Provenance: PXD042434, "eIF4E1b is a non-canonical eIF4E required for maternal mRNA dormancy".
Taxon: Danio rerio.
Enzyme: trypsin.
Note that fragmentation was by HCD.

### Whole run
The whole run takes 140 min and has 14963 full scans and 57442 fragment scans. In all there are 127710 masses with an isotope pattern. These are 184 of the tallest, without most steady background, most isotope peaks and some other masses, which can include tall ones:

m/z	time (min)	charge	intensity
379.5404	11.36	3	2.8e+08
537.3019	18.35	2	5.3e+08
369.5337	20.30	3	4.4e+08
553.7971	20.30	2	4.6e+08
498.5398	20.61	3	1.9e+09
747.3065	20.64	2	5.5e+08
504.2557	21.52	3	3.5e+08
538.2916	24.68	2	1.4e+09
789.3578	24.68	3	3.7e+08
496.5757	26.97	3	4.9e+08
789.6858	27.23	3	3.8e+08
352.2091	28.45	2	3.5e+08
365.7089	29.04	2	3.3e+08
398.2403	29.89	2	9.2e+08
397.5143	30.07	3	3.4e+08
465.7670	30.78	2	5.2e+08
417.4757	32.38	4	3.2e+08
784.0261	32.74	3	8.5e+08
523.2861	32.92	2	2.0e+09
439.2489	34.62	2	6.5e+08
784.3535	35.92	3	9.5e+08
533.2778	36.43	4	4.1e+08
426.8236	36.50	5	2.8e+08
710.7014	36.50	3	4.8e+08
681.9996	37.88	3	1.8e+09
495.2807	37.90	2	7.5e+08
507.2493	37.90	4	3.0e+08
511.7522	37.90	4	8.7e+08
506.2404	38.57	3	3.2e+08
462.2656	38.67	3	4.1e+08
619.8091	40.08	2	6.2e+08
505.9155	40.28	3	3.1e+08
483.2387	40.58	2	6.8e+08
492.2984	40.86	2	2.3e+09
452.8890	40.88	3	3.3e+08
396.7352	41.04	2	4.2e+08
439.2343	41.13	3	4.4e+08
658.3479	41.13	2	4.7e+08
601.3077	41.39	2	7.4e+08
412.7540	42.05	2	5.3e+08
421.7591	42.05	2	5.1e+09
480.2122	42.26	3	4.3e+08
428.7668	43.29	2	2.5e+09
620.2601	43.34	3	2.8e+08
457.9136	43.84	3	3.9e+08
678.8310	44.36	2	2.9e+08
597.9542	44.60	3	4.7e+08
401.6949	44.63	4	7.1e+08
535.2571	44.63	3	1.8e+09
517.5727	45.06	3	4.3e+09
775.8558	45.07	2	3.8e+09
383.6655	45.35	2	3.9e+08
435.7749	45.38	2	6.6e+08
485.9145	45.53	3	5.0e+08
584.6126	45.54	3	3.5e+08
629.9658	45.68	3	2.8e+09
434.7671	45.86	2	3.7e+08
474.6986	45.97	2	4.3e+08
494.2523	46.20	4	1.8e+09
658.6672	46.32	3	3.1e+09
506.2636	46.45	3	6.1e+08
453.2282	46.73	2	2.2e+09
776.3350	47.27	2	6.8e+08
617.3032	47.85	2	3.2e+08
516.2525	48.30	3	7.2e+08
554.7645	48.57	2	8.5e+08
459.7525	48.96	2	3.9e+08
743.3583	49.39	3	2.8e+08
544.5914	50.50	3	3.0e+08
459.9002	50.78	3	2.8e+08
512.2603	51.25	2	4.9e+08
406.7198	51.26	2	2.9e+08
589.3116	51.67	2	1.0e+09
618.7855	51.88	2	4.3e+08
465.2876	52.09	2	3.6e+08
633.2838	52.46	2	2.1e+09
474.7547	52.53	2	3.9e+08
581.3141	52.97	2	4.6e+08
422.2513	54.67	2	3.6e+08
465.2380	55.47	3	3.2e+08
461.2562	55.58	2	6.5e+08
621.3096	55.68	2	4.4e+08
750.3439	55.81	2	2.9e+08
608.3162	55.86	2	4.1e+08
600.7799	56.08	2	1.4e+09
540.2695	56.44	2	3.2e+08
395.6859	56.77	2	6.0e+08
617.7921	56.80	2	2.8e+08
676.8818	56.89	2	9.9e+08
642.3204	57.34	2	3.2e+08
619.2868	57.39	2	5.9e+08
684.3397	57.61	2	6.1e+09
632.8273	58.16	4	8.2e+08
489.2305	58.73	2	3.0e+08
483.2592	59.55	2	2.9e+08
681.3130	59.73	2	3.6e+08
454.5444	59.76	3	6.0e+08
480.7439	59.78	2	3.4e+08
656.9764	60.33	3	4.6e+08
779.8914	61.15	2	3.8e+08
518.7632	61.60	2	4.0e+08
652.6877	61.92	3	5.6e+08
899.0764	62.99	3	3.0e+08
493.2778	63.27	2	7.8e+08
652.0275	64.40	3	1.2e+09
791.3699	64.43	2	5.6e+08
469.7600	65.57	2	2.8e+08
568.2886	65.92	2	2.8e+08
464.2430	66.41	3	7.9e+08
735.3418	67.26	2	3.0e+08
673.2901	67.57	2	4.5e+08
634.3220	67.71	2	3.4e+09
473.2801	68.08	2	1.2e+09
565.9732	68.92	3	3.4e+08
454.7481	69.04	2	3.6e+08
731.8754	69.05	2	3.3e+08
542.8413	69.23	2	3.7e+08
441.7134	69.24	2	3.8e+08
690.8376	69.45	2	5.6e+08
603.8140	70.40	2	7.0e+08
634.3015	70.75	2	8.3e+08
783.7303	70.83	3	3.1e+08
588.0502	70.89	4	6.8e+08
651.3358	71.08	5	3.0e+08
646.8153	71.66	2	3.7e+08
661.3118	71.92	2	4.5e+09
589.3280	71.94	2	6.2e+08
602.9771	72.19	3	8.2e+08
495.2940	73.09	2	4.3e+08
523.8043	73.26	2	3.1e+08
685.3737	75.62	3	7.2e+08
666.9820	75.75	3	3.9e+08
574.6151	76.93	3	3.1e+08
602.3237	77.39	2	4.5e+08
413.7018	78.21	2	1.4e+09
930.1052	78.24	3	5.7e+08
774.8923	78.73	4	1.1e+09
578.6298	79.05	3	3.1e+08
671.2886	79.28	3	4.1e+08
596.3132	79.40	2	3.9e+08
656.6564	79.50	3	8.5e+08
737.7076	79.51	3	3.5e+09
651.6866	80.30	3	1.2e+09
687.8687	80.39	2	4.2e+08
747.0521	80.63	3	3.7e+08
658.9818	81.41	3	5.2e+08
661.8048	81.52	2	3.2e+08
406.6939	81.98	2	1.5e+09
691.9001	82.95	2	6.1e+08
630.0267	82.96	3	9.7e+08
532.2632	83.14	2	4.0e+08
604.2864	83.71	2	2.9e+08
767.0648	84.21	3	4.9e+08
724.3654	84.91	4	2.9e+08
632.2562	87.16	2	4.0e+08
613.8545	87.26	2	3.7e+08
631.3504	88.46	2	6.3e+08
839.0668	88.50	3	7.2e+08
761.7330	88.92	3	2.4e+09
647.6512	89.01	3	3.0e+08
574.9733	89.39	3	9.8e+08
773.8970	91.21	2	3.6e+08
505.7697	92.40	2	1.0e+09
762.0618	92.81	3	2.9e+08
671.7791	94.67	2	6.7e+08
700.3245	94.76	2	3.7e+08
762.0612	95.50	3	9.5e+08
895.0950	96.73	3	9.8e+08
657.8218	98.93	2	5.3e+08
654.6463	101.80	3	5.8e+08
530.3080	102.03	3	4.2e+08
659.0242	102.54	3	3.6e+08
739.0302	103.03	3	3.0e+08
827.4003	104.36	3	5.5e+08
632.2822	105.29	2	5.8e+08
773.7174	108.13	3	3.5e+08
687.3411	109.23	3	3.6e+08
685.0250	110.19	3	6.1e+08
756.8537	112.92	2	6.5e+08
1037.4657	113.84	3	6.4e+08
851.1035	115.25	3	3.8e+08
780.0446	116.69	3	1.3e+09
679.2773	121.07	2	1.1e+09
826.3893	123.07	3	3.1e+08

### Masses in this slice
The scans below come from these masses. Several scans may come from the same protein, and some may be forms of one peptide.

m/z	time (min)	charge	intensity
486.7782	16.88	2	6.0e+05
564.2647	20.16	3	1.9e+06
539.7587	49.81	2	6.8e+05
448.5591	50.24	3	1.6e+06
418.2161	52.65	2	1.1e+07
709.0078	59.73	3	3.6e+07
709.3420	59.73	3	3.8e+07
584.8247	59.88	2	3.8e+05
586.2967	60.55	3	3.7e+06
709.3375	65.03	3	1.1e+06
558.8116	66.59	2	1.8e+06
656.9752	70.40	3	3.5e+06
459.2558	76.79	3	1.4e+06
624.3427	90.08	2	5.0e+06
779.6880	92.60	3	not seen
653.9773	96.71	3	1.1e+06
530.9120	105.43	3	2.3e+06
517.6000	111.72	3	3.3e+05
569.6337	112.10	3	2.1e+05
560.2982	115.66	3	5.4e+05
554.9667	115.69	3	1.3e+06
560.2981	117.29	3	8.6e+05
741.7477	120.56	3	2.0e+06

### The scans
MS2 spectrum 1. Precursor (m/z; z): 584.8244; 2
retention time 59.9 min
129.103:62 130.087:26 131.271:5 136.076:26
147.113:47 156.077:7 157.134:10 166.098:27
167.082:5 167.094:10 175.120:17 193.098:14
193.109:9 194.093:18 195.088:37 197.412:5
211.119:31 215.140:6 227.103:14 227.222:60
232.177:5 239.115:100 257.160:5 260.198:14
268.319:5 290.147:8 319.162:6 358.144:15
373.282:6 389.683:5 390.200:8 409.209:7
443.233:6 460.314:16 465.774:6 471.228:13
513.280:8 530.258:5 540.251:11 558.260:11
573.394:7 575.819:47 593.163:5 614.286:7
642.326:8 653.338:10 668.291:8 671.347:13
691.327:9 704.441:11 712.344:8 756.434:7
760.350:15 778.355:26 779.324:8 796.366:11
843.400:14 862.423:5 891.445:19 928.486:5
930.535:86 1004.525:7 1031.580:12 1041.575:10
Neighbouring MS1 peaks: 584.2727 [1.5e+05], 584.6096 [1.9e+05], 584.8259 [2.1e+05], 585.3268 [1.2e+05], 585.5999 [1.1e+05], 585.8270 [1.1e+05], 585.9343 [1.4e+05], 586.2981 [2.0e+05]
Peak identities: 129.103: y1-H2O, 130.087: y1-NH3, 147.113: y1, 211.119: a2, 227.103: int(PE), 239.115: b2, 260.198: y2, 358.144: int(PEM), 373.282: y3, 389.683: b7-H2O++, 460.314: y4, 465.774: y8++, 471.228: int(PEMI), 558.260: int(PEMIS), 573.394: y5, 575.819: precursor-H2O++, 671.347: int(PEMISL), 691.327: b6-H2O, 704.441: y6, 778.355: b7-H2O, 796.366: b7, 891.445: b8-H2O, 930.535: y8, 1004.525: b9-H2O, 1031.580: y9
Proposed sequence: HTPEMISLLK, probability 0.99

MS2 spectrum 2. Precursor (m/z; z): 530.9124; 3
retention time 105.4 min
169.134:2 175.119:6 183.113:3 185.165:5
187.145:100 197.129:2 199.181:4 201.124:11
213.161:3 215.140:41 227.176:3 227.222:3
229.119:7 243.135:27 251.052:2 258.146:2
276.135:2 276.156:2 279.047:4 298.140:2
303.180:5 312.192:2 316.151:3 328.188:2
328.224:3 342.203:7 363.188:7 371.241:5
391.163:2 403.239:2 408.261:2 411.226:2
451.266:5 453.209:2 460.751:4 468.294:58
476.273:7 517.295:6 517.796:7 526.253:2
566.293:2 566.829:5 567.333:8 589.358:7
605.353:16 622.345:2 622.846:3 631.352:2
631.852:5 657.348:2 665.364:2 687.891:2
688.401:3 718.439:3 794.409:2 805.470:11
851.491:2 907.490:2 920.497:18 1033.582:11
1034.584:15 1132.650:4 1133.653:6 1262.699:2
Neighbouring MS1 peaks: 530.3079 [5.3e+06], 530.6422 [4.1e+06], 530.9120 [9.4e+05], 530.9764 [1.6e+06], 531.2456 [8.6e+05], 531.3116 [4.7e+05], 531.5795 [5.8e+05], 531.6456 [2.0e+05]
Peak identities: 251.052: a2, 258.146: y2-H2O, 276.156: y2, 279.047: b2, 363.188: y3, 476.273: y4, 589.358: y5, 851.491: y7
Proposed sequence: C[+45.9877]EFQDAYVLLSEK, probability 0.90
Probably co-isolated: TLLEVLDSLHPPVR [z=3] - 175.119: y1, 215.140: b2, 328.224: b3, 371.241: y3, 468.294: y4, 605.353: y5, 718.439: y6, 805.470: y7, 920.497: y8, 1033.582: y9, 1132.650: y10

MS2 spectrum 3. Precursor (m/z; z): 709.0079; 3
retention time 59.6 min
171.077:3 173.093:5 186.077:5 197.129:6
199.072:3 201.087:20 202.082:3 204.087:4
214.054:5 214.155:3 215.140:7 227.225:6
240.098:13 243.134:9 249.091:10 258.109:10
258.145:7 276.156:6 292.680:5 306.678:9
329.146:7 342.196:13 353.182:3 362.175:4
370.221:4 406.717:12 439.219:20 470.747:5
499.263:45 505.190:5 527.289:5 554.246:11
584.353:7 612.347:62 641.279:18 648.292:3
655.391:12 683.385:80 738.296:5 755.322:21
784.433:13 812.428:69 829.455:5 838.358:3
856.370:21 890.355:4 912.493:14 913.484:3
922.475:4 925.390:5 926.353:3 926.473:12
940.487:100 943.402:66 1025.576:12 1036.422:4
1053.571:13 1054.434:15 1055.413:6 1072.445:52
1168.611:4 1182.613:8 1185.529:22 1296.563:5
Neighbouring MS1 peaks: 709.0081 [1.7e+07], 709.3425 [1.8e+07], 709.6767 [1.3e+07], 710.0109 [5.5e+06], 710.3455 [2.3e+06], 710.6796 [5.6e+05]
Peak identities: 173.093: int(AE-CO), 201.087: int(AE), 202.082: int(NS), 215.140: int(EI-CO), 240.098: int(EQ-H2O), 243.134: int(EI), 258.109: int(EQ), 258.145: y2-H2O, 276.156: y2, 306.678: b5++, 329.146: int(AEQ), 342.196: b6++, 370.221: b3, 406.717: b7++, 439.219: y3, 470.747: b8++, 499.263: b4, 527.289: b9++, 554.246: y4, 584.353: a5, 612.347: b5, 641.279: y5, 648.292: y11-H2O++, 655.391: a6, 683.385: b6, 738.296: y6-NH3, 755.322: y6, 784.433: a7, 812.428: b7, 838.358: y7-H2O, 856.370: y7, 912.493: a8, 922.475: b8-H2O, 925.390: y8-H2O, 940.487: b8, 943.402: y8, 1025.576: a9, 1053.571: b9, 1054.434: y9-H2O, 1055.413: y9-NH3, 1072.445: y9, 1182.613: b10, 1185.529: y10, 1296.563: y11-NH3
Proposed sequence: RVNEIAEQLESTNSDYEK, probability 0.99

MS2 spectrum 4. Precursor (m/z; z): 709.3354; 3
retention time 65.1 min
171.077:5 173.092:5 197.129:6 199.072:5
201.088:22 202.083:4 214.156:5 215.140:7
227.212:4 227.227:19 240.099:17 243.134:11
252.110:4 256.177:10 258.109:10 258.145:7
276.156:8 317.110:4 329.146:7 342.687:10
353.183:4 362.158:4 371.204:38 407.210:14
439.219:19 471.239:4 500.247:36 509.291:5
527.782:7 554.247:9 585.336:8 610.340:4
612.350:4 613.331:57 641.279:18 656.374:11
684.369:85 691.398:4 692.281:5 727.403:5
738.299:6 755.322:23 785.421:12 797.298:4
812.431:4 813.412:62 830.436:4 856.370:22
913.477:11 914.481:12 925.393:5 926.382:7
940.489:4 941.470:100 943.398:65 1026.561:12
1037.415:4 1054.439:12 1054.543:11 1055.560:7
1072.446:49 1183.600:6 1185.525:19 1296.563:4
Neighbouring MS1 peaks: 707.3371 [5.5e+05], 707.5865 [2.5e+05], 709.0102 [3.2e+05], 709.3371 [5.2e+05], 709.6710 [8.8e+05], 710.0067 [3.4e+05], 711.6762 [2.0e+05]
Compared with scan 3, this peptide measures about 0.98 Da heavier. Recurring here: scan 3's y3, y4, y5, y6, y7, y8, y9 and y10. Shifted by that mass, divided by the ion's charge: scan 3's b3 to 371.204, b4 to 500.247, b5 to 613.331, b6 to 684.369, b6++ to 342.687.
Peak identities: 173.092: int(AE-CO), 201.088: int(AE), 202.083: int(NS), 215.140: int(EI-CO), 240.099: int(EQ-H2O), 243.134: int(EI), 256.177: b2, 258.109: int(EQ), 258.145: y2-H2O, 276.156: y2, 317.110: int(NSD), 329.146: int(AEQ), 342.687: b6++, 371.204: b3, 407.210: b7++, 439.219: y3, 471.239: b8++, 500.247: b4, 527.782: b9++, 554.247: y4, 585.336: a5, 613.331: b5, 641.279: y5, 656.374: a6, 684.369: b6, 738.299: y6-NH3, 755.322: y6, 785.421: a7, 813.412: b7, 856.370: y7, 913.477: a8, 914.481: a8 iso1, 925.393: y8-H2O, 926.382: y8-NH3, 941.470: b8, 943.398: y8, 1054.439: y9-H2O, 1072.446: y9, 1183.600: b10, 1185.525: y10, 1296.563: y11-NH3
Proposed sequence: RVN[+0.9840]EIAEQLESTNSDYEK, probability 0.99

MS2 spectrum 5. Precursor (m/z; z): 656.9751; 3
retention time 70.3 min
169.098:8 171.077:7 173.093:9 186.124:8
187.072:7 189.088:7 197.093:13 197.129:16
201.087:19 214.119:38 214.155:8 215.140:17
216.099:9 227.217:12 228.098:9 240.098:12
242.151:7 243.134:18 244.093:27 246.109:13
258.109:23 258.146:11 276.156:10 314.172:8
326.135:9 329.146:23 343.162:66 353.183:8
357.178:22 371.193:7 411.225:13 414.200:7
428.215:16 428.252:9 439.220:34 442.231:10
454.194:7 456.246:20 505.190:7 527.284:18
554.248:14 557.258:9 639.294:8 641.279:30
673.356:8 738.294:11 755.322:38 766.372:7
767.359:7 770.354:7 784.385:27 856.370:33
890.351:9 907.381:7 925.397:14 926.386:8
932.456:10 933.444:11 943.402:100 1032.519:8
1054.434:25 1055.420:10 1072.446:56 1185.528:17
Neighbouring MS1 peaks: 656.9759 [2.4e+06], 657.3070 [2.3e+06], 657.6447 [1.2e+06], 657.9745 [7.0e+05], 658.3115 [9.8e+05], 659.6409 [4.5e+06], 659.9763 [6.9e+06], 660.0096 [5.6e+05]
Against scan 3, this peptide measures about 156.10 Da lighter. The peaks in common include that scan's y3, y4, y5, y6, y7, y8, y9 and y10. Shifted by that mass: that scan's b3 to 214.119 (b2 here), b4 to 343.162 (b3 here), b5 to 456.246 (b4 here), b6 to 527.284 (b5 here), b8 to 784.385 (b7 here).
Peak identities: 171.077: int(ST-H2O), 173.093: int(AE-CO), 186.124: a2, 189.088: int(ST), 197.093: b2-NH3, 201.087: int(AE), 214.119: b2, 214.155: int(QL-CO), 215.140: int(EI-CO), 216.099: int(TN), 240.098: int(EQ-H2O), 242.151: int(QL), 243.134: int(EI), 244.093: int(NE), 258.109: int(EQ), 258.146: y2-H2O, 276.156: y2, 314.172: int(EIA), 326.135: b3-NH3, 329.146: int(AEQ), 343.162: b3, 353.183: int(EQL-H2O), 357.178: int(NEI), 371.193: int(EQL), 428.215: int(NEIA), 428.252: a4, 439.220: y3, 442.231: int(IAEQ), 456.246: b4, 527.284: b5, 554.248: y4, 639.294: b6-NH3, 641.279: y5, 738.294: y6-NH3, 755.322: y6, 766.372: b7-H2O, 767.359: b7-NH3, 784.385: b7, 856.370: y7, 925.397: y8-H2O, 943.402: y8, 1054.434: y9-H2O, 1055.420: y9-NH3, 1072.446: y9, 1185.528: y10
Proposed sequence: VNEIAEQLESTNSDYEK, probability 0.99

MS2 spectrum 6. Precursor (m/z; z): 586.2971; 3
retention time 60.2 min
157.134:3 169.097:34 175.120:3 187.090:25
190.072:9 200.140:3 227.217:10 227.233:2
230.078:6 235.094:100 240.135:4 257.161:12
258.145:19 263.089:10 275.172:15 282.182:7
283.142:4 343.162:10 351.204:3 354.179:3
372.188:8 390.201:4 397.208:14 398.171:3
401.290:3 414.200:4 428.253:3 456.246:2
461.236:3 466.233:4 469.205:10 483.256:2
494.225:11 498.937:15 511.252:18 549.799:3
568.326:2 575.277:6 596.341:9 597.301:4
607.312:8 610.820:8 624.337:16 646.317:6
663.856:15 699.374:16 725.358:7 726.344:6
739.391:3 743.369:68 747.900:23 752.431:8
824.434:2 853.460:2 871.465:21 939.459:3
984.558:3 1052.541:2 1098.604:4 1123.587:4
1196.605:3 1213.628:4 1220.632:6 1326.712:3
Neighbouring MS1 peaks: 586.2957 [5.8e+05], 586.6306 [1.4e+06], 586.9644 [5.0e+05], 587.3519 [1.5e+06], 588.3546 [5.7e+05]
Peak identities: 169.097: int(PA), 187.090: y3-NH3++, 230.078: int(DN), 235.094: a2, 257.161: y2-H2O, 258.145: y2-NH3, 263.089: b2, 275.172: y2, 282.182: int(IPA), 283.142: int(PAN), 343.162: int(LDN), 354.179: int(PANA), 372.188: y7++, 390.201: y3, 397.208: int(PALD), 414.200: int(ALDN), 456.246: int(LDNI), 461.236: y4, 469.205: int(PANAD), 498.937: y14+++, 511.252: int(PALDN), 549.799: y10++, 575.277: y5, 607.312: y11++, 624.337: int(PALDNI), 646.317: y6, 663.856: y12++, 699.374: y13++, 725.358: y7-H2O, 726.344: y7-NH3, 739.391: y14-NH3++, 743.369: y7, 747.900: y14++, 853.460: y8-H2O, 871.465: y8, 984.558: y9, 1213.628: y11, 1326.712: y12
Proposed sequence: C[+45.9877]IPALDNIKPANADQK, probability 0.90

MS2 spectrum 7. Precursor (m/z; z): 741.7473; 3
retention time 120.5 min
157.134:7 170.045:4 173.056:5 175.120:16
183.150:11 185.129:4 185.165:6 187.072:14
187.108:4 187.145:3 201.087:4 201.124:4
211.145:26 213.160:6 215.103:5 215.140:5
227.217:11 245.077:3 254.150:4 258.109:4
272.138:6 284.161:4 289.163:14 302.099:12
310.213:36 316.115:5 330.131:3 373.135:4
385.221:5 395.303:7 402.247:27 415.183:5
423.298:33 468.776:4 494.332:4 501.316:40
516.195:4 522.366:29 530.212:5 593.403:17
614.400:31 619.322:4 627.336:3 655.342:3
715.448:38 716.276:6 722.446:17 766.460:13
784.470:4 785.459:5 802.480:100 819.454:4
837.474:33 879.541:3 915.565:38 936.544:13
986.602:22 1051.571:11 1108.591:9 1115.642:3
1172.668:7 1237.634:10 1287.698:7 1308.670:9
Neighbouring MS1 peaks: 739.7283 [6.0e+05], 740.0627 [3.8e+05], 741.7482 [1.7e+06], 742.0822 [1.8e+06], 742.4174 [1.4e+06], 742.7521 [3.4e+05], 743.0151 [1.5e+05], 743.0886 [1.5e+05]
Peak identities: 157.134: int(AL-CO), 173.056: int(DG), 175.120: y1, 183.150: a2, 185.129: int(AL), 185.165: int(LV-CO), 187.072: int(GE), 187.108: int(DV-CO), 187.145: int(TL-CO), 201.087: int(AE), 201.124: int(LS), 211.145: b2, 213.160: int(LV), 215.103: int(DV), 215.140: int(TL), 245.077: int(ED), 258.109: int(GEA), 272.138: y2-NH3, 289.163: y2, 302.099: int(DGE), 310.213: b3, 316.115: int(AED), 330.131: int(DVD), 373.135: int(DGEA), 385.221: y3-NH3, 395.303: a4, 402.247: y3, 415.183: int(VAED), 423.298: b4, 501.316: y4, 522.366: b5, 593.403: b6, 614.400: y5, 715.448: y6, 722.446: b7, 784.470: y7-H2O, 785.459: y7-NH3, 802.480: y7, 837.474: b8, 915.565: y8, 936.544: b9, 986.602: y9, 1051.571: b10, 1108.591: b11, 1115.642: y10, 1172.668: y11, 1237.634: b12, 1287.698: y12, 1308.670: b13
Proposed sequence: PLVIVAEDVDGEALSTLVLNR, probability 0.99

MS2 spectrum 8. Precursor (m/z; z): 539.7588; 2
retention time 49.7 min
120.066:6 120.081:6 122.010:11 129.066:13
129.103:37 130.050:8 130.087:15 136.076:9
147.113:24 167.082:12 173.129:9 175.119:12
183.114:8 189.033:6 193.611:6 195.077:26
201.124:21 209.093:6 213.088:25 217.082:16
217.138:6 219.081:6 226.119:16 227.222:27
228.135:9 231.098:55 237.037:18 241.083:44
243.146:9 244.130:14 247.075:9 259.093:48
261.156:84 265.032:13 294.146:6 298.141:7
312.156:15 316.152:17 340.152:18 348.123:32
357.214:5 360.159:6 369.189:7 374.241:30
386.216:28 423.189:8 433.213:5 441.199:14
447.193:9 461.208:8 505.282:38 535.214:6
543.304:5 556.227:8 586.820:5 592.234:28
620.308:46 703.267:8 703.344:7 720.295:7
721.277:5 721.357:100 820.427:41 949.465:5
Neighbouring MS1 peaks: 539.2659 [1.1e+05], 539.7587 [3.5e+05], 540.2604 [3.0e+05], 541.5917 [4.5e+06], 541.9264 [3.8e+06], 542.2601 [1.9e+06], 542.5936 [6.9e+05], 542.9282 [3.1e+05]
Peak identities: 129.103: y1-H2O, 130.087: y1-NH3, 147.113: y1, 173.129: int(VT-CO), 183.114: int(VT-H2O), 201.124: int(VT), 217.082: int(TD), 219.081: int(DM-CO), 228.135: int(IN), 231.098: a2, 241.083: b2-H2O, 243.146: y2-H2O, 244.130: y2-NH3, 247.075: int(DM), 259.093: b2, 261.156: y2, 298.141: int(VTD-H2O), 316.152: int(VTD), 340.152: b3-H2O, 348.123: int(TDM), 357.214: y3-NH3, 360.159: int(DMI), 374.241: y3, 441.199: b4-H2O, 447.193: int(VTDM), 461.208: int(TDMI), 505.282: y4, 556.227: b5-H2O, 620.308: y5, 703.344: y6-H2O, 721.357: y6, 820.427: y7, 949.465: y8
Proposed sequence: EEVTDMINK, probability 0.99

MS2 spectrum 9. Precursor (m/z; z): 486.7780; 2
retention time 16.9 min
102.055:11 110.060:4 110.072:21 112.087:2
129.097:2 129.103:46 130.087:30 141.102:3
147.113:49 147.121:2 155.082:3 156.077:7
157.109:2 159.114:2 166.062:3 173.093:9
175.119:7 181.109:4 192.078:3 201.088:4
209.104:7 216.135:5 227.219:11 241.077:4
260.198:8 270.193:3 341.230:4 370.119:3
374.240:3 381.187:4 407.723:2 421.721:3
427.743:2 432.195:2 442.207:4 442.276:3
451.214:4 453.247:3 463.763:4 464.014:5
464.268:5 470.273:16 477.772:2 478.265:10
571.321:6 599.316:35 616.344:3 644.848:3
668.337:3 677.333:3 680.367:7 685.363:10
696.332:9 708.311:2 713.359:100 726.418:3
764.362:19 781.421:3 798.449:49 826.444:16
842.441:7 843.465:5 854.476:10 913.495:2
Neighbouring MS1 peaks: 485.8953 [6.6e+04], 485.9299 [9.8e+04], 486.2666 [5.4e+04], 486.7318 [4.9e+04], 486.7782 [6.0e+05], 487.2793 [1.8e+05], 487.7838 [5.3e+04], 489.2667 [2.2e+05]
Peak identities: 102.055: immonium E, 112.087: immonium R-NH3, 129.103: y1-H2O, 130.087: y1-NH3, 147.113: y1, 173.093: int(AE-CO), 201.088: int(AE), 260.198: y2, 270.193: b2, 341.230: b3, 374.240: y3, 442.276: a4, 453.247: b4-NH3, 470.273: b4, 477.772: precursor-H2O++, 478.265: precursor-NH3++, 571.321: a5, 599.316: b5, 685.363: a6, 696.332: b6-NH3, 713.359: b6, 798.449: a7, 826.444: b7
Proposed sequence: RLAEENIK, probability 0.99

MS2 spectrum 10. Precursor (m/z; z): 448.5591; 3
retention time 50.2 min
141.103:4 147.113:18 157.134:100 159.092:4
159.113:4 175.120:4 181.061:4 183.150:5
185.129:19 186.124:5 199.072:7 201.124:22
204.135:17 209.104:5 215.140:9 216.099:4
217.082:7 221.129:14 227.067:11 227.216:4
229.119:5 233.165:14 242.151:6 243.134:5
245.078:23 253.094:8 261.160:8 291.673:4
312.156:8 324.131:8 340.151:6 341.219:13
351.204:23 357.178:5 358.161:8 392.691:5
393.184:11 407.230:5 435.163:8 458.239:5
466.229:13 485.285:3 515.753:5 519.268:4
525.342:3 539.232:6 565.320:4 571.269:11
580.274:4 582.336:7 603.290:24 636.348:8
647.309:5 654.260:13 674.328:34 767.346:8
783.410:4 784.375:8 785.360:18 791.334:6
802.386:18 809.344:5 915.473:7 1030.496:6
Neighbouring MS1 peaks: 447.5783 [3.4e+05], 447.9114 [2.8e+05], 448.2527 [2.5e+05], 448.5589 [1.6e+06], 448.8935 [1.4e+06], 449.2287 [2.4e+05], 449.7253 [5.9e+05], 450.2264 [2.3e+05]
Peak identities: 147.113: y1, 157.134: a2, 185.129: b2, 186.124: y2-H2O, 201.124: int(DI-CO), 204.135: y2, 209.104: int(AH), 215.140: int(LE-CO), 217.082: int(ED-CO), 227.067: int(ED-H2O), 229.119: int(DI), 242.151: int(IQ), 243.134: int(LE), 245.078: int(ED), 253.094: int(HD), 324.131: int(AHD), 340.151: int(LED-H2O), 351.204: y3, 357.178: int(DIQ), 358.161: int(LED), 392.691: y7-H2O++, 393.184: y7-NH3++, 458.239: y8++, 466.229: y4, 515.753: y9++, 571.269: y10-H2O++, 580.274: y10++, 603.290: y5, 674.328: y6, 784.375: y7-H2O, 785.360: y7-NH3, 802.386: y7, 915.473: y8, 1030.496: y9
Proposed sequence: ALEDIQAHDFGK, probability 0.99

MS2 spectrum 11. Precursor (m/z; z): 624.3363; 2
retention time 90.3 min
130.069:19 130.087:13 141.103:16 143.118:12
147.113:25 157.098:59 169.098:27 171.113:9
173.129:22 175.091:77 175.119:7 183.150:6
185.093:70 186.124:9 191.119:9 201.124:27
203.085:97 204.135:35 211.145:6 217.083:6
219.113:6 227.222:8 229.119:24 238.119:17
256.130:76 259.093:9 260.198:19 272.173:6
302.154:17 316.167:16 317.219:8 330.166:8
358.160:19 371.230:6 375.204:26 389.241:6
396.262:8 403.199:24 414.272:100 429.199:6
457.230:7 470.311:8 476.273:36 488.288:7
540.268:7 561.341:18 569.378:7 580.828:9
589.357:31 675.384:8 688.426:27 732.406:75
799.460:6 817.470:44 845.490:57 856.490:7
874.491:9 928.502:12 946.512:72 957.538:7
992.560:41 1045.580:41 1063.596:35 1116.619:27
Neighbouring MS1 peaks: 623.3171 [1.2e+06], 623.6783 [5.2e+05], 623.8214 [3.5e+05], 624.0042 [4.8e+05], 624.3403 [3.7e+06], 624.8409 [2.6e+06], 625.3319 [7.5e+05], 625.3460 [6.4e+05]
Peak identities: 130.087: y1-NH3, 147.113: y1, 175.091: a2, 203.085: b2, 260.198: y2, 302.154: b3, 330.166: int(ISE), 358.160: int(VEE), 371.230: y3-H2O, 389.241: y3, 429.199: int(AVEE), 457.230: int(VEEV), 476.273: y4, 589.357: y5, 688.426: y6, 799.460: y7-H2O, 817.470: y7, 928.502: y8-H2O, 946.512: y8, 1045.580: y9, 1116.619: y10
Proposed sequence: MAVEEVISELK, probability 0.90

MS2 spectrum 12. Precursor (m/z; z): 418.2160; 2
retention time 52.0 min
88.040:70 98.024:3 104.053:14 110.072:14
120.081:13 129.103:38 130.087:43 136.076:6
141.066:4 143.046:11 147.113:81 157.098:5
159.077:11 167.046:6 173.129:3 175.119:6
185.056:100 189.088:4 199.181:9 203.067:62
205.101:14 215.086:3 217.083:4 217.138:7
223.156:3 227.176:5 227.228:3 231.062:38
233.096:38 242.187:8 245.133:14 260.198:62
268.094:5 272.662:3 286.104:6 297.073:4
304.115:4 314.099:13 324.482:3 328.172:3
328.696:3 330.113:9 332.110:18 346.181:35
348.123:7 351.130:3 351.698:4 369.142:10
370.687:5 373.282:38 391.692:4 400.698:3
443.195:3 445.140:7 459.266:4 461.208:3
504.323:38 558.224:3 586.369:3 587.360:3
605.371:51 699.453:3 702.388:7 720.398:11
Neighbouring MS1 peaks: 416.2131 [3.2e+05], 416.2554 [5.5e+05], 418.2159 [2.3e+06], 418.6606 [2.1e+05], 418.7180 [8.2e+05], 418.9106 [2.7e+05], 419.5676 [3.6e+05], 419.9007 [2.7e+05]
Peak identities: 88.040: a1, 104.053: immonium M, 129.103: y1-H2O, 130.087: y1-NH3, 147.113: y1, 189.088: int(DT-CO), 199.181: int(LL-CO), 203.067: a2, 205.101: int(TM-CO), 215.086: int(TM-H2O), 217.083: int(DT), 217.138: int(ML-CO), 227.176: int(LL), 231.062: b2, 233.096: int(TM), 242.187: y2-H2O, 245.133: int(ML), 260.198: y2, 304.115: a3, 314.099: b3-H2O, 328.172: int(TML-H2O), 330.113: int(DTM-H2O), 332.110: b3, 346.181: int(TML), 348.123: int(DTM), 351.698: y6-H2O++, 373.282: y3, 445.140: b4-H2O, 459.266: int(TMLL), 461.208: int(DTML), 504.323: y4, 558.224: b5-H2O, 587.360: y5-H2O, 605.371: y5, 702.388: y6-H2O, 720.398: y6
Proposed sequence: DDTMLLK, probability 0.99

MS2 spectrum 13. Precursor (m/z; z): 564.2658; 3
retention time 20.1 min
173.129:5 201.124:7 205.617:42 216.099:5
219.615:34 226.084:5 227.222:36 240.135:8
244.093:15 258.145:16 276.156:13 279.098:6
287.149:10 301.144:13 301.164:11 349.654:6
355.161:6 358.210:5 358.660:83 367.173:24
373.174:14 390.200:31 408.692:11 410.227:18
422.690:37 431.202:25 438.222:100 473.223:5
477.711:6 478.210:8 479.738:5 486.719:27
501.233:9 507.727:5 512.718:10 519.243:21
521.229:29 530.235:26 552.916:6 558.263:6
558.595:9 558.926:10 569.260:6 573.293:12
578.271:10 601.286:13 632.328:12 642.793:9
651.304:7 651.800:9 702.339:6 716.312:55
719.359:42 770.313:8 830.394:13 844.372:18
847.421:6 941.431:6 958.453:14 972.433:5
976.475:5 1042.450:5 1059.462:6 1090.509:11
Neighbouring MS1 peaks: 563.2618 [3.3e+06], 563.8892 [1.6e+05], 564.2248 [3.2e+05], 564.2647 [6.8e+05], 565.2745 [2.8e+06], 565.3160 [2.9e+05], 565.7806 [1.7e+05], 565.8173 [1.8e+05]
Peak identities: 173.129: int(SL-CO), 201.124: int(SL), 216.099: int(QS), 219.615: b4++, 244.093: int(DQ), 258.145: y2-H2O, 276.156: y2, 279.098: int(YD), 301.144: b5++, 301.164: b3, 349.654: b6-H2O++, 358.660: b6++, 373.174: y3-NH3, 390.200: y3, 410.227: a4, 422.690: b7++, 438.222: b4, 477.711: b8-H2O++, 478.210: b8-NH3++, 486.719: b8++, 501.233: y4-H2O, 519.243: y4, 521.229: b9-H2O++, 530.235: b9++, 558.263: precursor-H2O+++, 558.595: precursor-NH3+++, 558.926: precursor-NH3+++ iso1, 573.293: a5, 578.271: b10-NH3++, 601.286: b5, 632.328: y5, 651.304: b11++, 651.800: b11++ iso1, 702.339: y6-NH3, 716.312: b6, 719.359: y6, 830.394: y7-NH3, 844.372: b7, 847.421: y7, 958.453: y8-NH3, 972.433: b8, 1059.462: b9, 1090.509: y9
Proposed sequence: RSGHYDQQSLENEK, probability 0.99

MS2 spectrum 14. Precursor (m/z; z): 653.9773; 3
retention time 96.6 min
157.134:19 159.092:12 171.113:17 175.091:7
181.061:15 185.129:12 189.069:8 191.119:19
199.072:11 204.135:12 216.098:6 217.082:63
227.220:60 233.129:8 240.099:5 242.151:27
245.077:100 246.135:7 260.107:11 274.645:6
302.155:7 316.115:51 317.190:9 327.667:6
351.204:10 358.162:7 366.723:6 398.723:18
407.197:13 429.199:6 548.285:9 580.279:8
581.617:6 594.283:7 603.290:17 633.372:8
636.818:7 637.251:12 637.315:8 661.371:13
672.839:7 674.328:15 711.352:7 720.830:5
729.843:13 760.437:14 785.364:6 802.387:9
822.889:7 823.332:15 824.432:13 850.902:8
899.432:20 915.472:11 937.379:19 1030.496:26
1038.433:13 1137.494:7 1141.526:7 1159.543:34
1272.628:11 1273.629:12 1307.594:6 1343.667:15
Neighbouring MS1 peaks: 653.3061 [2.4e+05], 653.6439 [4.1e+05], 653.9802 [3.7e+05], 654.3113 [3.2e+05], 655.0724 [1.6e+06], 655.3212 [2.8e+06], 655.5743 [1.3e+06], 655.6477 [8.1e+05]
Against scan 10, the neutral mass is about 616.25 Da heavier. Shared peaks include scan 10's y2, y3, y5, y6, y7, y8, y9 and y10++.
Peak identities: 157.134: int(LA-CO), 171.113: int(GL), 185.129: int(LA), 189.069: int(MG), 204.135: y2, 217.082: a2, 242.151: int(IQ), 245.077: b2, 260.107: int(AMG), 302.155: int(MGL), 316.115: b3, 351.204: y3, 358.162: int(LED), 429.199: int(ALED), 580.279: y10++, 603.290: y5, 636.818: y11++, 637.315: y11++ iso1, 674.328: y6, 785.364: y7-NH3, 802.387: y7, 915.472: y8, 1030.496: y9, 1141.526: y10-H2O, 1159.543: y10, 1272.628: y11, 1273.629: y11 iso1, 1343.667: y12
Proposed sequence: DEAMGLALEDIQAHDFGK, probability 0.99

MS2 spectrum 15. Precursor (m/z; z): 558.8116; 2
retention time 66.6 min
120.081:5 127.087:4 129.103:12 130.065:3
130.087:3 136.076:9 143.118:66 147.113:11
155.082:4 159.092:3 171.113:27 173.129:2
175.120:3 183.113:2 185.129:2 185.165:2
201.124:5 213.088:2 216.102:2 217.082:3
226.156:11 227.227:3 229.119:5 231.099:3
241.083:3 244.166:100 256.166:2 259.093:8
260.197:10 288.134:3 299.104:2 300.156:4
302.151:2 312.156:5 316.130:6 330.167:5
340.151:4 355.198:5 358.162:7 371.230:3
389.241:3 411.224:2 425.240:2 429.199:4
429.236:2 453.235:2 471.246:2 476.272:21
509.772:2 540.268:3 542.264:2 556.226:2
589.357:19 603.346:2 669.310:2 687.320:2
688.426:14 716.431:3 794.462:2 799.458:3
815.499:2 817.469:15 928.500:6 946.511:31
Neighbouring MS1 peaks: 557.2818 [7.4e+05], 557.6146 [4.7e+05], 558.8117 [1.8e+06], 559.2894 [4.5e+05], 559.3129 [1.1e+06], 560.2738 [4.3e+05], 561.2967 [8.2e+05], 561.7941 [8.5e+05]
Relative to scan 11, the neutral mass is about 131.05 Da lighter. Recurring here: that scan's y1, y2, y3, y4, y5, y6, y7 and y8.
Peak identities: 129.103: y1-H2O, 130.087: y1-NH3, 143.118: a2, 147.113: y1, 171.113: b2, 173.129: int(IS-CO), 183.113: int(IS-H2O), 201.124: int(IS), 217.082: int(SE), 229.119: int(VE), 231.099: int(EE-CO), 241.083: int(EE-H2O), 259.093: int(EE), 260.197: y2, 300.156: b3, 312.156: int(ISE-H2O), 330.167: int(ISE), 340.151: int(VEE-H2O), 358.162: int(VEE), 371.230: y3-H2O, 389.241: y3, 429.199: b4, 429.236: int(EVIS), 471.246: int(EEVI), 476.272: y4, 589.357: y5, 688.426: y6, 799.458: y7-H2O, 817.469: y7, 928.500: y8-H2O, 946.511: y8
Proposed sequence: AVEEVISELK, probability 0.99

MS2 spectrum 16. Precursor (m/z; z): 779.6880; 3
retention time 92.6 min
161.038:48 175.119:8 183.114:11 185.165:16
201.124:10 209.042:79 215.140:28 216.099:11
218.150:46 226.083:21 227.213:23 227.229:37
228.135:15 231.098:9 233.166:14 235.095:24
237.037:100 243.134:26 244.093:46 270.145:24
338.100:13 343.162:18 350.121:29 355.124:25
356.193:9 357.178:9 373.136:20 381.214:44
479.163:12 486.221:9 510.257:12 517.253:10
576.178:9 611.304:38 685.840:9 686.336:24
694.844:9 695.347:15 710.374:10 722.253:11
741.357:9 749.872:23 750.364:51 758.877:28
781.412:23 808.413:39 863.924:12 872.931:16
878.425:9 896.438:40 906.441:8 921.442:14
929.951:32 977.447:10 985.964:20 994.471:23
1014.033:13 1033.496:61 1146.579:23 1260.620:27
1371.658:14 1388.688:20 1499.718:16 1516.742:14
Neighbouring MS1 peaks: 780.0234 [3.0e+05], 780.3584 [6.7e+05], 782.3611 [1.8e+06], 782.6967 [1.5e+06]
Peak identities: 201.124: y2-NH3, 209.042: a2, 215.140: int(IE-CO), 216.099: int(EN-CO), 218.150: y2, 226.083: int(EN-H2O), 228.135: int(VQ), 231.098: int(TE), 237.037: b2, 243.134: int(IE), 244.093: int(EN), 343.162: int(NEV), 350.121: b3, 355.124: int(ENE-H2O), 356.193: int(VQQ), 357.178: int(IEN), 373.136: int(ENE), 381.214: y3, 479.163: b4, 486.221: int(IENE), 510.257: y4, 517.253: y9++, 576.178: b5-NH3, 611.304: y5, 685.840: y12-H2O++, 686.336: y12-NH3++, 694.844: y12++, 695.347: y12++ iso1, 710.374: y6, 722.253: b6, 749.872: y13-H2O++, 750.364: y13-NH3++, 758.877: y13++, 781.412: y7, 808.413: y14++, 863.924: y15-H2O++, 872.931: y15++, 878.425: y8-H2O, 896.438: y8, 921.442: y16-NH3++, 929.951: y16++, 985.964: y17-NH3++, 994.471: y17++, 1033.496: y9, 1146.579: y10, 1260.620: y11, 1371.658: y12-NH3, 1388.688: y12, 1499.718: y13-NH3, 1516.742: y13
Proposed sequence: SC[+45.9877]IENEVQQNLHDAVTEYAK, probability 0.90

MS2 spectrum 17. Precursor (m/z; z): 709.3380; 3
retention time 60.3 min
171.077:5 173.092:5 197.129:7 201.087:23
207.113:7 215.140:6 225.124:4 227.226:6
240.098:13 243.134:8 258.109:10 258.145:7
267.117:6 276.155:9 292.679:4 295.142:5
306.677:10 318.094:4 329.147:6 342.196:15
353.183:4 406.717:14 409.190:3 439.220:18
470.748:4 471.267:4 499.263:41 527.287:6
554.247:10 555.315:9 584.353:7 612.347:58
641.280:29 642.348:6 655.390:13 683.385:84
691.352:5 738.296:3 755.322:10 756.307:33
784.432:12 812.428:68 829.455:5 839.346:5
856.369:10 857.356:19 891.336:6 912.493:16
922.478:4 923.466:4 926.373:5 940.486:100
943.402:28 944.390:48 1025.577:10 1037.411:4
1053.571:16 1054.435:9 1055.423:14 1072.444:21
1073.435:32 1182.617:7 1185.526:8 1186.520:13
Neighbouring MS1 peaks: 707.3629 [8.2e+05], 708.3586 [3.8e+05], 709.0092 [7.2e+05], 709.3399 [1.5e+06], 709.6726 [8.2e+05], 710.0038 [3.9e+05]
The same precursor as scan 4, but 5 min earlier. A modification may sit on another residue here, which would move the fragments between the two sites. The peaks in common include that scan's y2, y3, y4 and y5.
Peak identities: 173.092: int(AE-CO), 201.087: int(AE), 215.140: int(EI-CO), 225.124: int(EI-H2O), 240.098: int(EQ-H2O), 243.134: int(EI), 258.109: int(EQ), 258.145: y2-H2O, 276.155: y2, 306.677: b5++, 318.094: int(N[+0.9840]SD), 329.147: int(AEQ), 342.196: b6++, 406.717: b7++, 439.220: y3, 470.748: b8++, 471.267: a4, 499.263: b4, 527.287: b9++, 554.247: y4, 584.353: a5, 612.347: b5, 641.280: y5, 655.390: a6, 683.385: b6, 738.296: y6-H2O, 756.307: y6, 784.432: a7, 812.428: b7, 839.346: y7-H2O, 857.356: y7, 912.493: a8, 922.478: b8-H2O, 923.466: b8-NH3, 926.373: y8-H2O, 940.486: b8, 944.390: y8, 1025.577: a9, 1053.571: b9, 1055.423: y9-H2O, 1073.435: y9, 1182.617: b10, 1186.520: y10
Proposed sequence: RVNEIAEQLESTN[+0.9840]SDYEK, probability 0.80; else RVNEIAEQLESTNSDYEK with an M+1 precursor, probability 0.15
The 1 Da shift has two readings: isotope or deamidation.

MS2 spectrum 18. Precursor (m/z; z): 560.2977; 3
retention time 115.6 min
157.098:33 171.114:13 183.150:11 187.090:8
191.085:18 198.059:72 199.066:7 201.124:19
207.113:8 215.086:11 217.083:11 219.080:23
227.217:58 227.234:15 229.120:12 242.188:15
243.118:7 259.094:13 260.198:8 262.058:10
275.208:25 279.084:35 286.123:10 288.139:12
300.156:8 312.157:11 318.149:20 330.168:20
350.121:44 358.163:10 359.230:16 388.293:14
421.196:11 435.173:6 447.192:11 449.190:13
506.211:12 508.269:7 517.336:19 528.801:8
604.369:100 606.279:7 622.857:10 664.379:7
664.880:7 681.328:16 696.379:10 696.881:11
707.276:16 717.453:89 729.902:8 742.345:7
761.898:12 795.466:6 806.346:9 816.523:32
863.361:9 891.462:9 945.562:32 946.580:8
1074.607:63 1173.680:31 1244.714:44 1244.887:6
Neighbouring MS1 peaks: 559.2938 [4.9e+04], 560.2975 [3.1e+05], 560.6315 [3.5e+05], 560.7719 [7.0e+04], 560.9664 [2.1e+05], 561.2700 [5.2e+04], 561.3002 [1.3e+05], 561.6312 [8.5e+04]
Peak identities: 157.098: b2, 171.114: int(AV), 191.085: int(M[+15.9949]A-CO), 201.124: int(IS), 217.083: int(SE), 219.080: int(M[+15.9949]A), 229.120: int(VE), 242.188: int(LK), 259.094: int(EE), 275.208: y2, 279.084: int(MM[+15.9949]), 288.139: b3, 300.156: int(AVE), 312.157: int(ISE-H2O), 318.149: int(M[+15.9949]AV), 330.168: int(ISE), 350.121: int(MM[+15.9949]A), 358.163: int(VEE), 359.230: y6++, 388.293: y3, 435.173: b4, 447.192: int(M[+15.9949]AVE), 449.190: int(VMM[+15.9949]A), 506.211: b5, 508.269: y13+++, 517.336: y4, 528.801: y9-H2O++, 604.369: y5, 622.857: y11++, 664.379: y12-CH4SO++, 664.880: y12-CH4SO++ iso1, 696.379: y12++, 696.881: y12++ iso1, 717.453: y6, 729.902: y13-CH4SO++, 761.898: y13++, 816.523: y7, 863.361: b8, 945.562: y8, 1074.607: y9, 1173.680: y10, 1244.714: y11
Proposed sequence: GVMM[+15.9949]AVEEVISELKK, probability 0.95

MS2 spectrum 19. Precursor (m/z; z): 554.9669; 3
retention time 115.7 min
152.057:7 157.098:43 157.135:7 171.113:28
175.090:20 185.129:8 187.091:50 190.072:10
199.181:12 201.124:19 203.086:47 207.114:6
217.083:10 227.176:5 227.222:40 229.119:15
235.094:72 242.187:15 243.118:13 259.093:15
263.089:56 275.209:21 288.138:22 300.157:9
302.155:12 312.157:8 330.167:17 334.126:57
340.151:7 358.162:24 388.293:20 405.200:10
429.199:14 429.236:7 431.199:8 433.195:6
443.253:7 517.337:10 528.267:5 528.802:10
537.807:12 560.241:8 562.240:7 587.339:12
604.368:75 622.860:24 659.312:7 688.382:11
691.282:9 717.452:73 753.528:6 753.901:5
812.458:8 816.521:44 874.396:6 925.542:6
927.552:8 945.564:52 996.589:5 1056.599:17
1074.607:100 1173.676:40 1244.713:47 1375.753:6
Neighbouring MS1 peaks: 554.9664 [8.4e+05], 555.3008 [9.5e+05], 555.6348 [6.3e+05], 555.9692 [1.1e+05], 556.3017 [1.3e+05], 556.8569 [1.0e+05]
Compared with scan 18, the neutral mass is about 15.99 Da lighter. Recurring here: scan 18's y5, y6, y7, y8, y9, y10, y11 and y11++. Shifted by that mass, divided by the ion's charge: scan 18's y12++ to 688.382, y13++ to 753.901.
Peak identities: 157.098: b2, 171.113: int(AV), 175.090: int(MA-CO), 201.124: int(IS), 203.086: int(MA), 217.083: int(SE), 229.119: int(VE), 235.094: int(MM-CO), 242.187: int(LK), 259.093: int(EE), 263.089: int(MM), 275.209: y2, 288.138: b3, 300.157: int(AVE), 302.155: int(MAV), 312.157: int(ISE-H2O), 330.167: int(ISE), 334.126: int(MMA), 340.151: int(VEE-H2O), 358.162: int(VEE), 388.293: y3, 429.199: int(AVEE), 429.236: int(EVIS), 431.199: int(MAVE), 433.195: int(VMMA), 443.253: int(ISEL), 517.337: y4, 528.802: y9-H2O++, 537.807: y9++, 587.339: y10++, 604.368: y5, 622.860: y11++, 688.382: y12++, 717.452: y6, 753.901: y13++, 816.521: y7, 927.552: y8-H2O, 945.564: y8, 1056.599: y9-H2O, 1074.607: y9, 1173.676: y10, 1244.713: y11, 1375.753: y12
Proposed sequence: GVMMAVEEVISELKK, probability 0.99

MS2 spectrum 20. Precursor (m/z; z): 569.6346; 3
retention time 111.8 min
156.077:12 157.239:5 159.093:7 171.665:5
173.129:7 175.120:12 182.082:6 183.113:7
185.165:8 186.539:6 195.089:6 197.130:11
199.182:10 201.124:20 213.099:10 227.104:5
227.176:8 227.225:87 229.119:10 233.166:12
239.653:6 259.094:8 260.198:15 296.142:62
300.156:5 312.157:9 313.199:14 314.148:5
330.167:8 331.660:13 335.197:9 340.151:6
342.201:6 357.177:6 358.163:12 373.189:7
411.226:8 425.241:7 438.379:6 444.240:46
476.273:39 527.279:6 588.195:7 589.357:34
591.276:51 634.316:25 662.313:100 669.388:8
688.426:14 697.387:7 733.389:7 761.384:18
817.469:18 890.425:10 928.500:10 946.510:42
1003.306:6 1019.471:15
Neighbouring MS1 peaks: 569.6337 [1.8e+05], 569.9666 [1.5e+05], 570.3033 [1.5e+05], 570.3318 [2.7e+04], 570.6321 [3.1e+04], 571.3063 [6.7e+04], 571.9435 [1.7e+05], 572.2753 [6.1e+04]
Compared with scan 11, the neutral mass is about 459.22 Da heavier. Shared peaks include scan 11's y2, y4, y5, y6, y7 and y8. Shifted by that mass: scan 11's b2 to 662.313 (b6 here), b3 to 761.384 (b7 here).
Peak identities: 173.129: int(IS-CO), 183.113: int(IS-H2O), 201.124: int(IS), 229.119: int(VE), 259.094: int(EE), 260.198: y2, 296.142: b5++, 300.156: int(AVE), 312.157: int(ISE-H2O), 313.199: b3, 330.167: int(ISE), 331.660: b6++, 340.151: int(VEE-H2O), 342.201: int(EVI), 358.163: int(VEE), 444.240: b4, 476.273: y4, 527.279: b5-CH4SO, 589.357: y5, 591.276: b5, 634.316: a6, 662.313: b6, 688.426: y6, 697.387: b7-CH4SO, 733.389: a7, 761.384: b7, 817.469: y7, 890.425: b8, 928.500: y8-H2O, 946.510: y8, 1019.471: b9
Proposed sequence: RGVMM[+15.9949]AVEEVISELK, probability 0.95

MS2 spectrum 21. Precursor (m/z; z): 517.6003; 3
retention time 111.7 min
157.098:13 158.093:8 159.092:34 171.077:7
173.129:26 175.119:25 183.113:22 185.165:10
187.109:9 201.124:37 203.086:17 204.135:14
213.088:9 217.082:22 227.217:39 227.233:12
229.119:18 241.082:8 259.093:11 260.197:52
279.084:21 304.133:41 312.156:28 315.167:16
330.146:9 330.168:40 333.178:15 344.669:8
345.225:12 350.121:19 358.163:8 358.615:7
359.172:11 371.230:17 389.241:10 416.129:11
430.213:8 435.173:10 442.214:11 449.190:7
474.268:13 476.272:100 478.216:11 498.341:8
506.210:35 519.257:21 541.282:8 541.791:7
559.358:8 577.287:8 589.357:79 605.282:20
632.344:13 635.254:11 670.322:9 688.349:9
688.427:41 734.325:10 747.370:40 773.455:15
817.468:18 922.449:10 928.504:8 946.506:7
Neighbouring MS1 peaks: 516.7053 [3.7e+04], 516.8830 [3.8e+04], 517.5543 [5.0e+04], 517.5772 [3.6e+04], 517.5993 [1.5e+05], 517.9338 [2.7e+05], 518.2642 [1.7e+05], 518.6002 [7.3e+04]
Relative to scan 18, this peptide measures about 128.09 Da lighter. Shared peaks include scan 18's b2, b4 and b5. Moved by the same mass: that scan's y3 to 260.197 (y2 here), y4 to 389.241 (y3 here), y5 to 476.272 (y4 here), y6 to 589.357 (y5 here), y7 to 688.427 (y6 here).
Peak identities: 157.098: b2, 173.129: int(IS-CO), 183.113: int(IS-H2O), 201.124: int(IS), 203.086: int(MA), 217.082: int(SE), 229.119: int(VE), 241.082: int(EE-H2O), 259.093: int(EE), 260.197: y2, 279.084: int(M[+15.9949]M), 304.133: b3, 312.156: int(ISE-H2O), 330.168: int(ISE), 350.121: int(M[+15.9949]MA), 358.163: int(VEE), 371.230: y3-H2O, 389.241: y3, 435.173: b4, 442.214: b5-CH4SO, 449.190: int(VM[+15.9949]MA), 476.272: y4, 478.216: a5, 506.210: b5, 541.282: b6-CH4SO, 577.287: a6, 589.357: y5, 605.282: b6, 670.322: b7-CH4SO, 688.427: y6, 734.325: b7, 817.468: y7, 928.504: y8-H2O, 946.506: y8
Proposed sequence: GVM[+15.9949]MAVEEVISELK, probability 0.90; else GVMM[+15.9949]AVEEVISELK, probability 0.05
The fragments leave the site open.

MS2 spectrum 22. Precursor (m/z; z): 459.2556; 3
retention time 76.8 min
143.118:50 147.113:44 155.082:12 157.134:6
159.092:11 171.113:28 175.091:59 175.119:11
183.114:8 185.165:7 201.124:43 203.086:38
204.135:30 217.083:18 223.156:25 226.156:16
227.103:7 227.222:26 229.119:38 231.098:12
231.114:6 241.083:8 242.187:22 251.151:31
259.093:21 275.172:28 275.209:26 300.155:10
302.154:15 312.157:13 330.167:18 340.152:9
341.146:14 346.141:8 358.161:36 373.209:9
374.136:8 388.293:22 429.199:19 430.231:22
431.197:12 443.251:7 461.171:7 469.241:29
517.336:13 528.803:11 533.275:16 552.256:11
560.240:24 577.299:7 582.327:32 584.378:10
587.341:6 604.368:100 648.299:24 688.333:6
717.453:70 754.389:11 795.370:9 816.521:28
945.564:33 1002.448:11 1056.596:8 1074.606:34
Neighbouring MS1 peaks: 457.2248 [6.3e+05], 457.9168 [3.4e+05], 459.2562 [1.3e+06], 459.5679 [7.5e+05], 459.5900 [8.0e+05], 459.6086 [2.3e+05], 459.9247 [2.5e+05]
Relative to scan 11, this peptide measures about 128.09 Da heavier. Recurring here: that scan's b2, b3 and y1. Moved by the same mass: scan 11's y2 to 388.293 (y3 here), y3 to 517.336 (y4 here), y4 to 604.368 (y5 here), y5 to 717.453 (y6 here), y6 to 816.521 (y7 here).
Peak identities: 143.118: int(AV-CO), 147.113: y1, 171.113: int(AV), 175.091: a2, 183.114: int(IS-H2O), 201.124: int(IS), 203.086: b2, 217.083: int(SE), 229.119: int(VE), 231.098: int(EE-CO), 241.083: int(EE-H2O), 242.187: int(LK), 259.093: int(EE), 275.209: y2, 300.155: int(AVE), 302.154: b3, 312.157: int(ISE-H2O), 330.167: int(ISE), 340.152: int(VEE-H2O), 358.161: int(VEE), 388.293: y3, 429.199: int(AVEE), 431.197: b4, 443.251: int(ISEL), 517.336: y4, 528.803: y9-H2O++, 560.240: b5, 587.341: y10++, 604.368: y5, 717.453: y6, 754.389: b7-H2O, 816.521: y7, 945.564: y8, 1056.596: y9-H2O, 1074.606: y9
Proposed sequence: MAVEEVISELKK, probability 0.99

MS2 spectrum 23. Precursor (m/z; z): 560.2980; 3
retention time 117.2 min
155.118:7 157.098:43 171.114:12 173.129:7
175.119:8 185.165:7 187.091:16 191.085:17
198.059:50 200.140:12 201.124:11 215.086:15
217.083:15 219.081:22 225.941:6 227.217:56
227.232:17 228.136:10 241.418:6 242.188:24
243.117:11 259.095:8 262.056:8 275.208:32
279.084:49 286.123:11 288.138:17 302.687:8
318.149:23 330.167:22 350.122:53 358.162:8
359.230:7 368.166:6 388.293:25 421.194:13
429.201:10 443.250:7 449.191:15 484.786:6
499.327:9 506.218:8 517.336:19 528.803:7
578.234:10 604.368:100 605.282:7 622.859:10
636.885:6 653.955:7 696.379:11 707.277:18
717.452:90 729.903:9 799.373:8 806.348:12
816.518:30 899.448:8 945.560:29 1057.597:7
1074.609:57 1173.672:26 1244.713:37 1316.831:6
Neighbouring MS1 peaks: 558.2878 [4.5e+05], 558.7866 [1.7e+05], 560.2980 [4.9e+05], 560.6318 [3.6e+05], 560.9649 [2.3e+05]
Same precursor as scan 18, but 2 min later. Recurring here: scan 18's y6++, y7, y8, y9, y10, y11, y11++ and y12++.
Peak identities: 157.098: b2, 171.114: int(AV), 173.129: int(IS-CO), 191.085: int(M[+15.9949]A-CO), 201.124: int(IS), 217.083: int(SE), 219.081: int(M[+15.9949]A), 242.188: int(LK), 259.095: int(EE), 275.208: y2, 279.084: int(MM[+15.9949]), 288.138: b3, 302.687: y5++, 318.149: int(M[+15.9949]AV), 330.167: int(ISE), 350.122: int(MM[+15.9949]A), 358.162: int(VEE), 359.230: y6++, 388.293: y3, 429.201: int(AVEE), 443.250: int(ISEL), 449.191: int(VMM[+15.9949]A), 499.327: y4-H2O, 517.336: y4, 528.803: y9-H2O++, 604.368: y5, 605.282: b6, 622.859: y11++, 696.379: y12++, 717.452: y6, 799.373: b8-CH4SO, 816.518: y7, 945.560: y8, 1074.609: y9, 1173.672: y10, 1244.713: y11
Proposed sequence: GVMM[+15.9949]AVEEVISELKK, probability 0.98

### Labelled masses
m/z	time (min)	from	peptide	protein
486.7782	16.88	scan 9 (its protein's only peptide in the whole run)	RLAEENIK	pdhx (rests on one peptide)
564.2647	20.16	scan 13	RSGHYDQQSLENEK	zw10
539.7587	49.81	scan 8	EEVTDMINK	zw10
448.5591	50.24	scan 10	ALEDIQAHDFGK	hspd1
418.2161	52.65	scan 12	DDTMLLK	hspd1
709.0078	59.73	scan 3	RVNEIAEQLESTNSDYEK	hspd1
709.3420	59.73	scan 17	RVNEIAEQLESTN[+0.9840]SDYEK (uncertain)	hspd1
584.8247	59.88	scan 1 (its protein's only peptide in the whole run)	HTPEMISLLK	gcdha (rests on one peptide)
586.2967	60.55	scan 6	C[+45.9877]IPALDNIKPANADQK	hspd1
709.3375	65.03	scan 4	RVN[+0.9840]EIAEQLESTNSDYEK	hspd1
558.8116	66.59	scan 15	AVEEVISELK	hspd1
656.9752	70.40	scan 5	VNEIAEQLESTNSDYEK	hspd1
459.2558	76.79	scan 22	MAVEEVISELKK	hspd1
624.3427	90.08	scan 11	MAVEEVISELK	hspd1
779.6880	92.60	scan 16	SC[+45.9877]IENEVQQNLHDAVTEYAK	zw10
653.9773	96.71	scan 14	DEAMGLALEDIQAHDFGK	hspd1
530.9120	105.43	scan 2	C[+45.9877]EFQDAYVLLSEK	hspd1
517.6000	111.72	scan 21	GVM[+15.9949]MAVEEVISELK (site uncertain)	hspd1
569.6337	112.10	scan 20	RGVMM[+15.9949]AVEEVISELK	hspd1
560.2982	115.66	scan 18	GVMM[+15.9949]AVEEVISELKK	hspd1
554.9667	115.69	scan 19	GVMMAVEEVISELKK	hspd1
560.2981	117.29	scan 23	GVMM[+15.9949]AVEEVISELKK	hspd1
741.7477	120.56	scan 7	PLVIVAEDVDGEALSTLVLNR	hspd1

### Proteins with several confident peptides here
- Scans 2, 3, 4, 5, 6, 7, 10, 11, 12, 14, 15, 17, 18, 19, 20, 21, 22 and 23: 14 peptides of 60 kDa heat shock protein, mitochondrial (hspd1, Q803B0). These scans cover residues 142-157, 237-249, 270-290, 327-344, 353-359, 370-387 and 447-462 of its 575 residues.
- Scans 8, 13 and 16: 3 peptides of Centromere/kinetochore protein zw10 homolog (zw10, Q803G9). These scans cover residues 36-44, 75-94 and 445-458 of its 771 residues.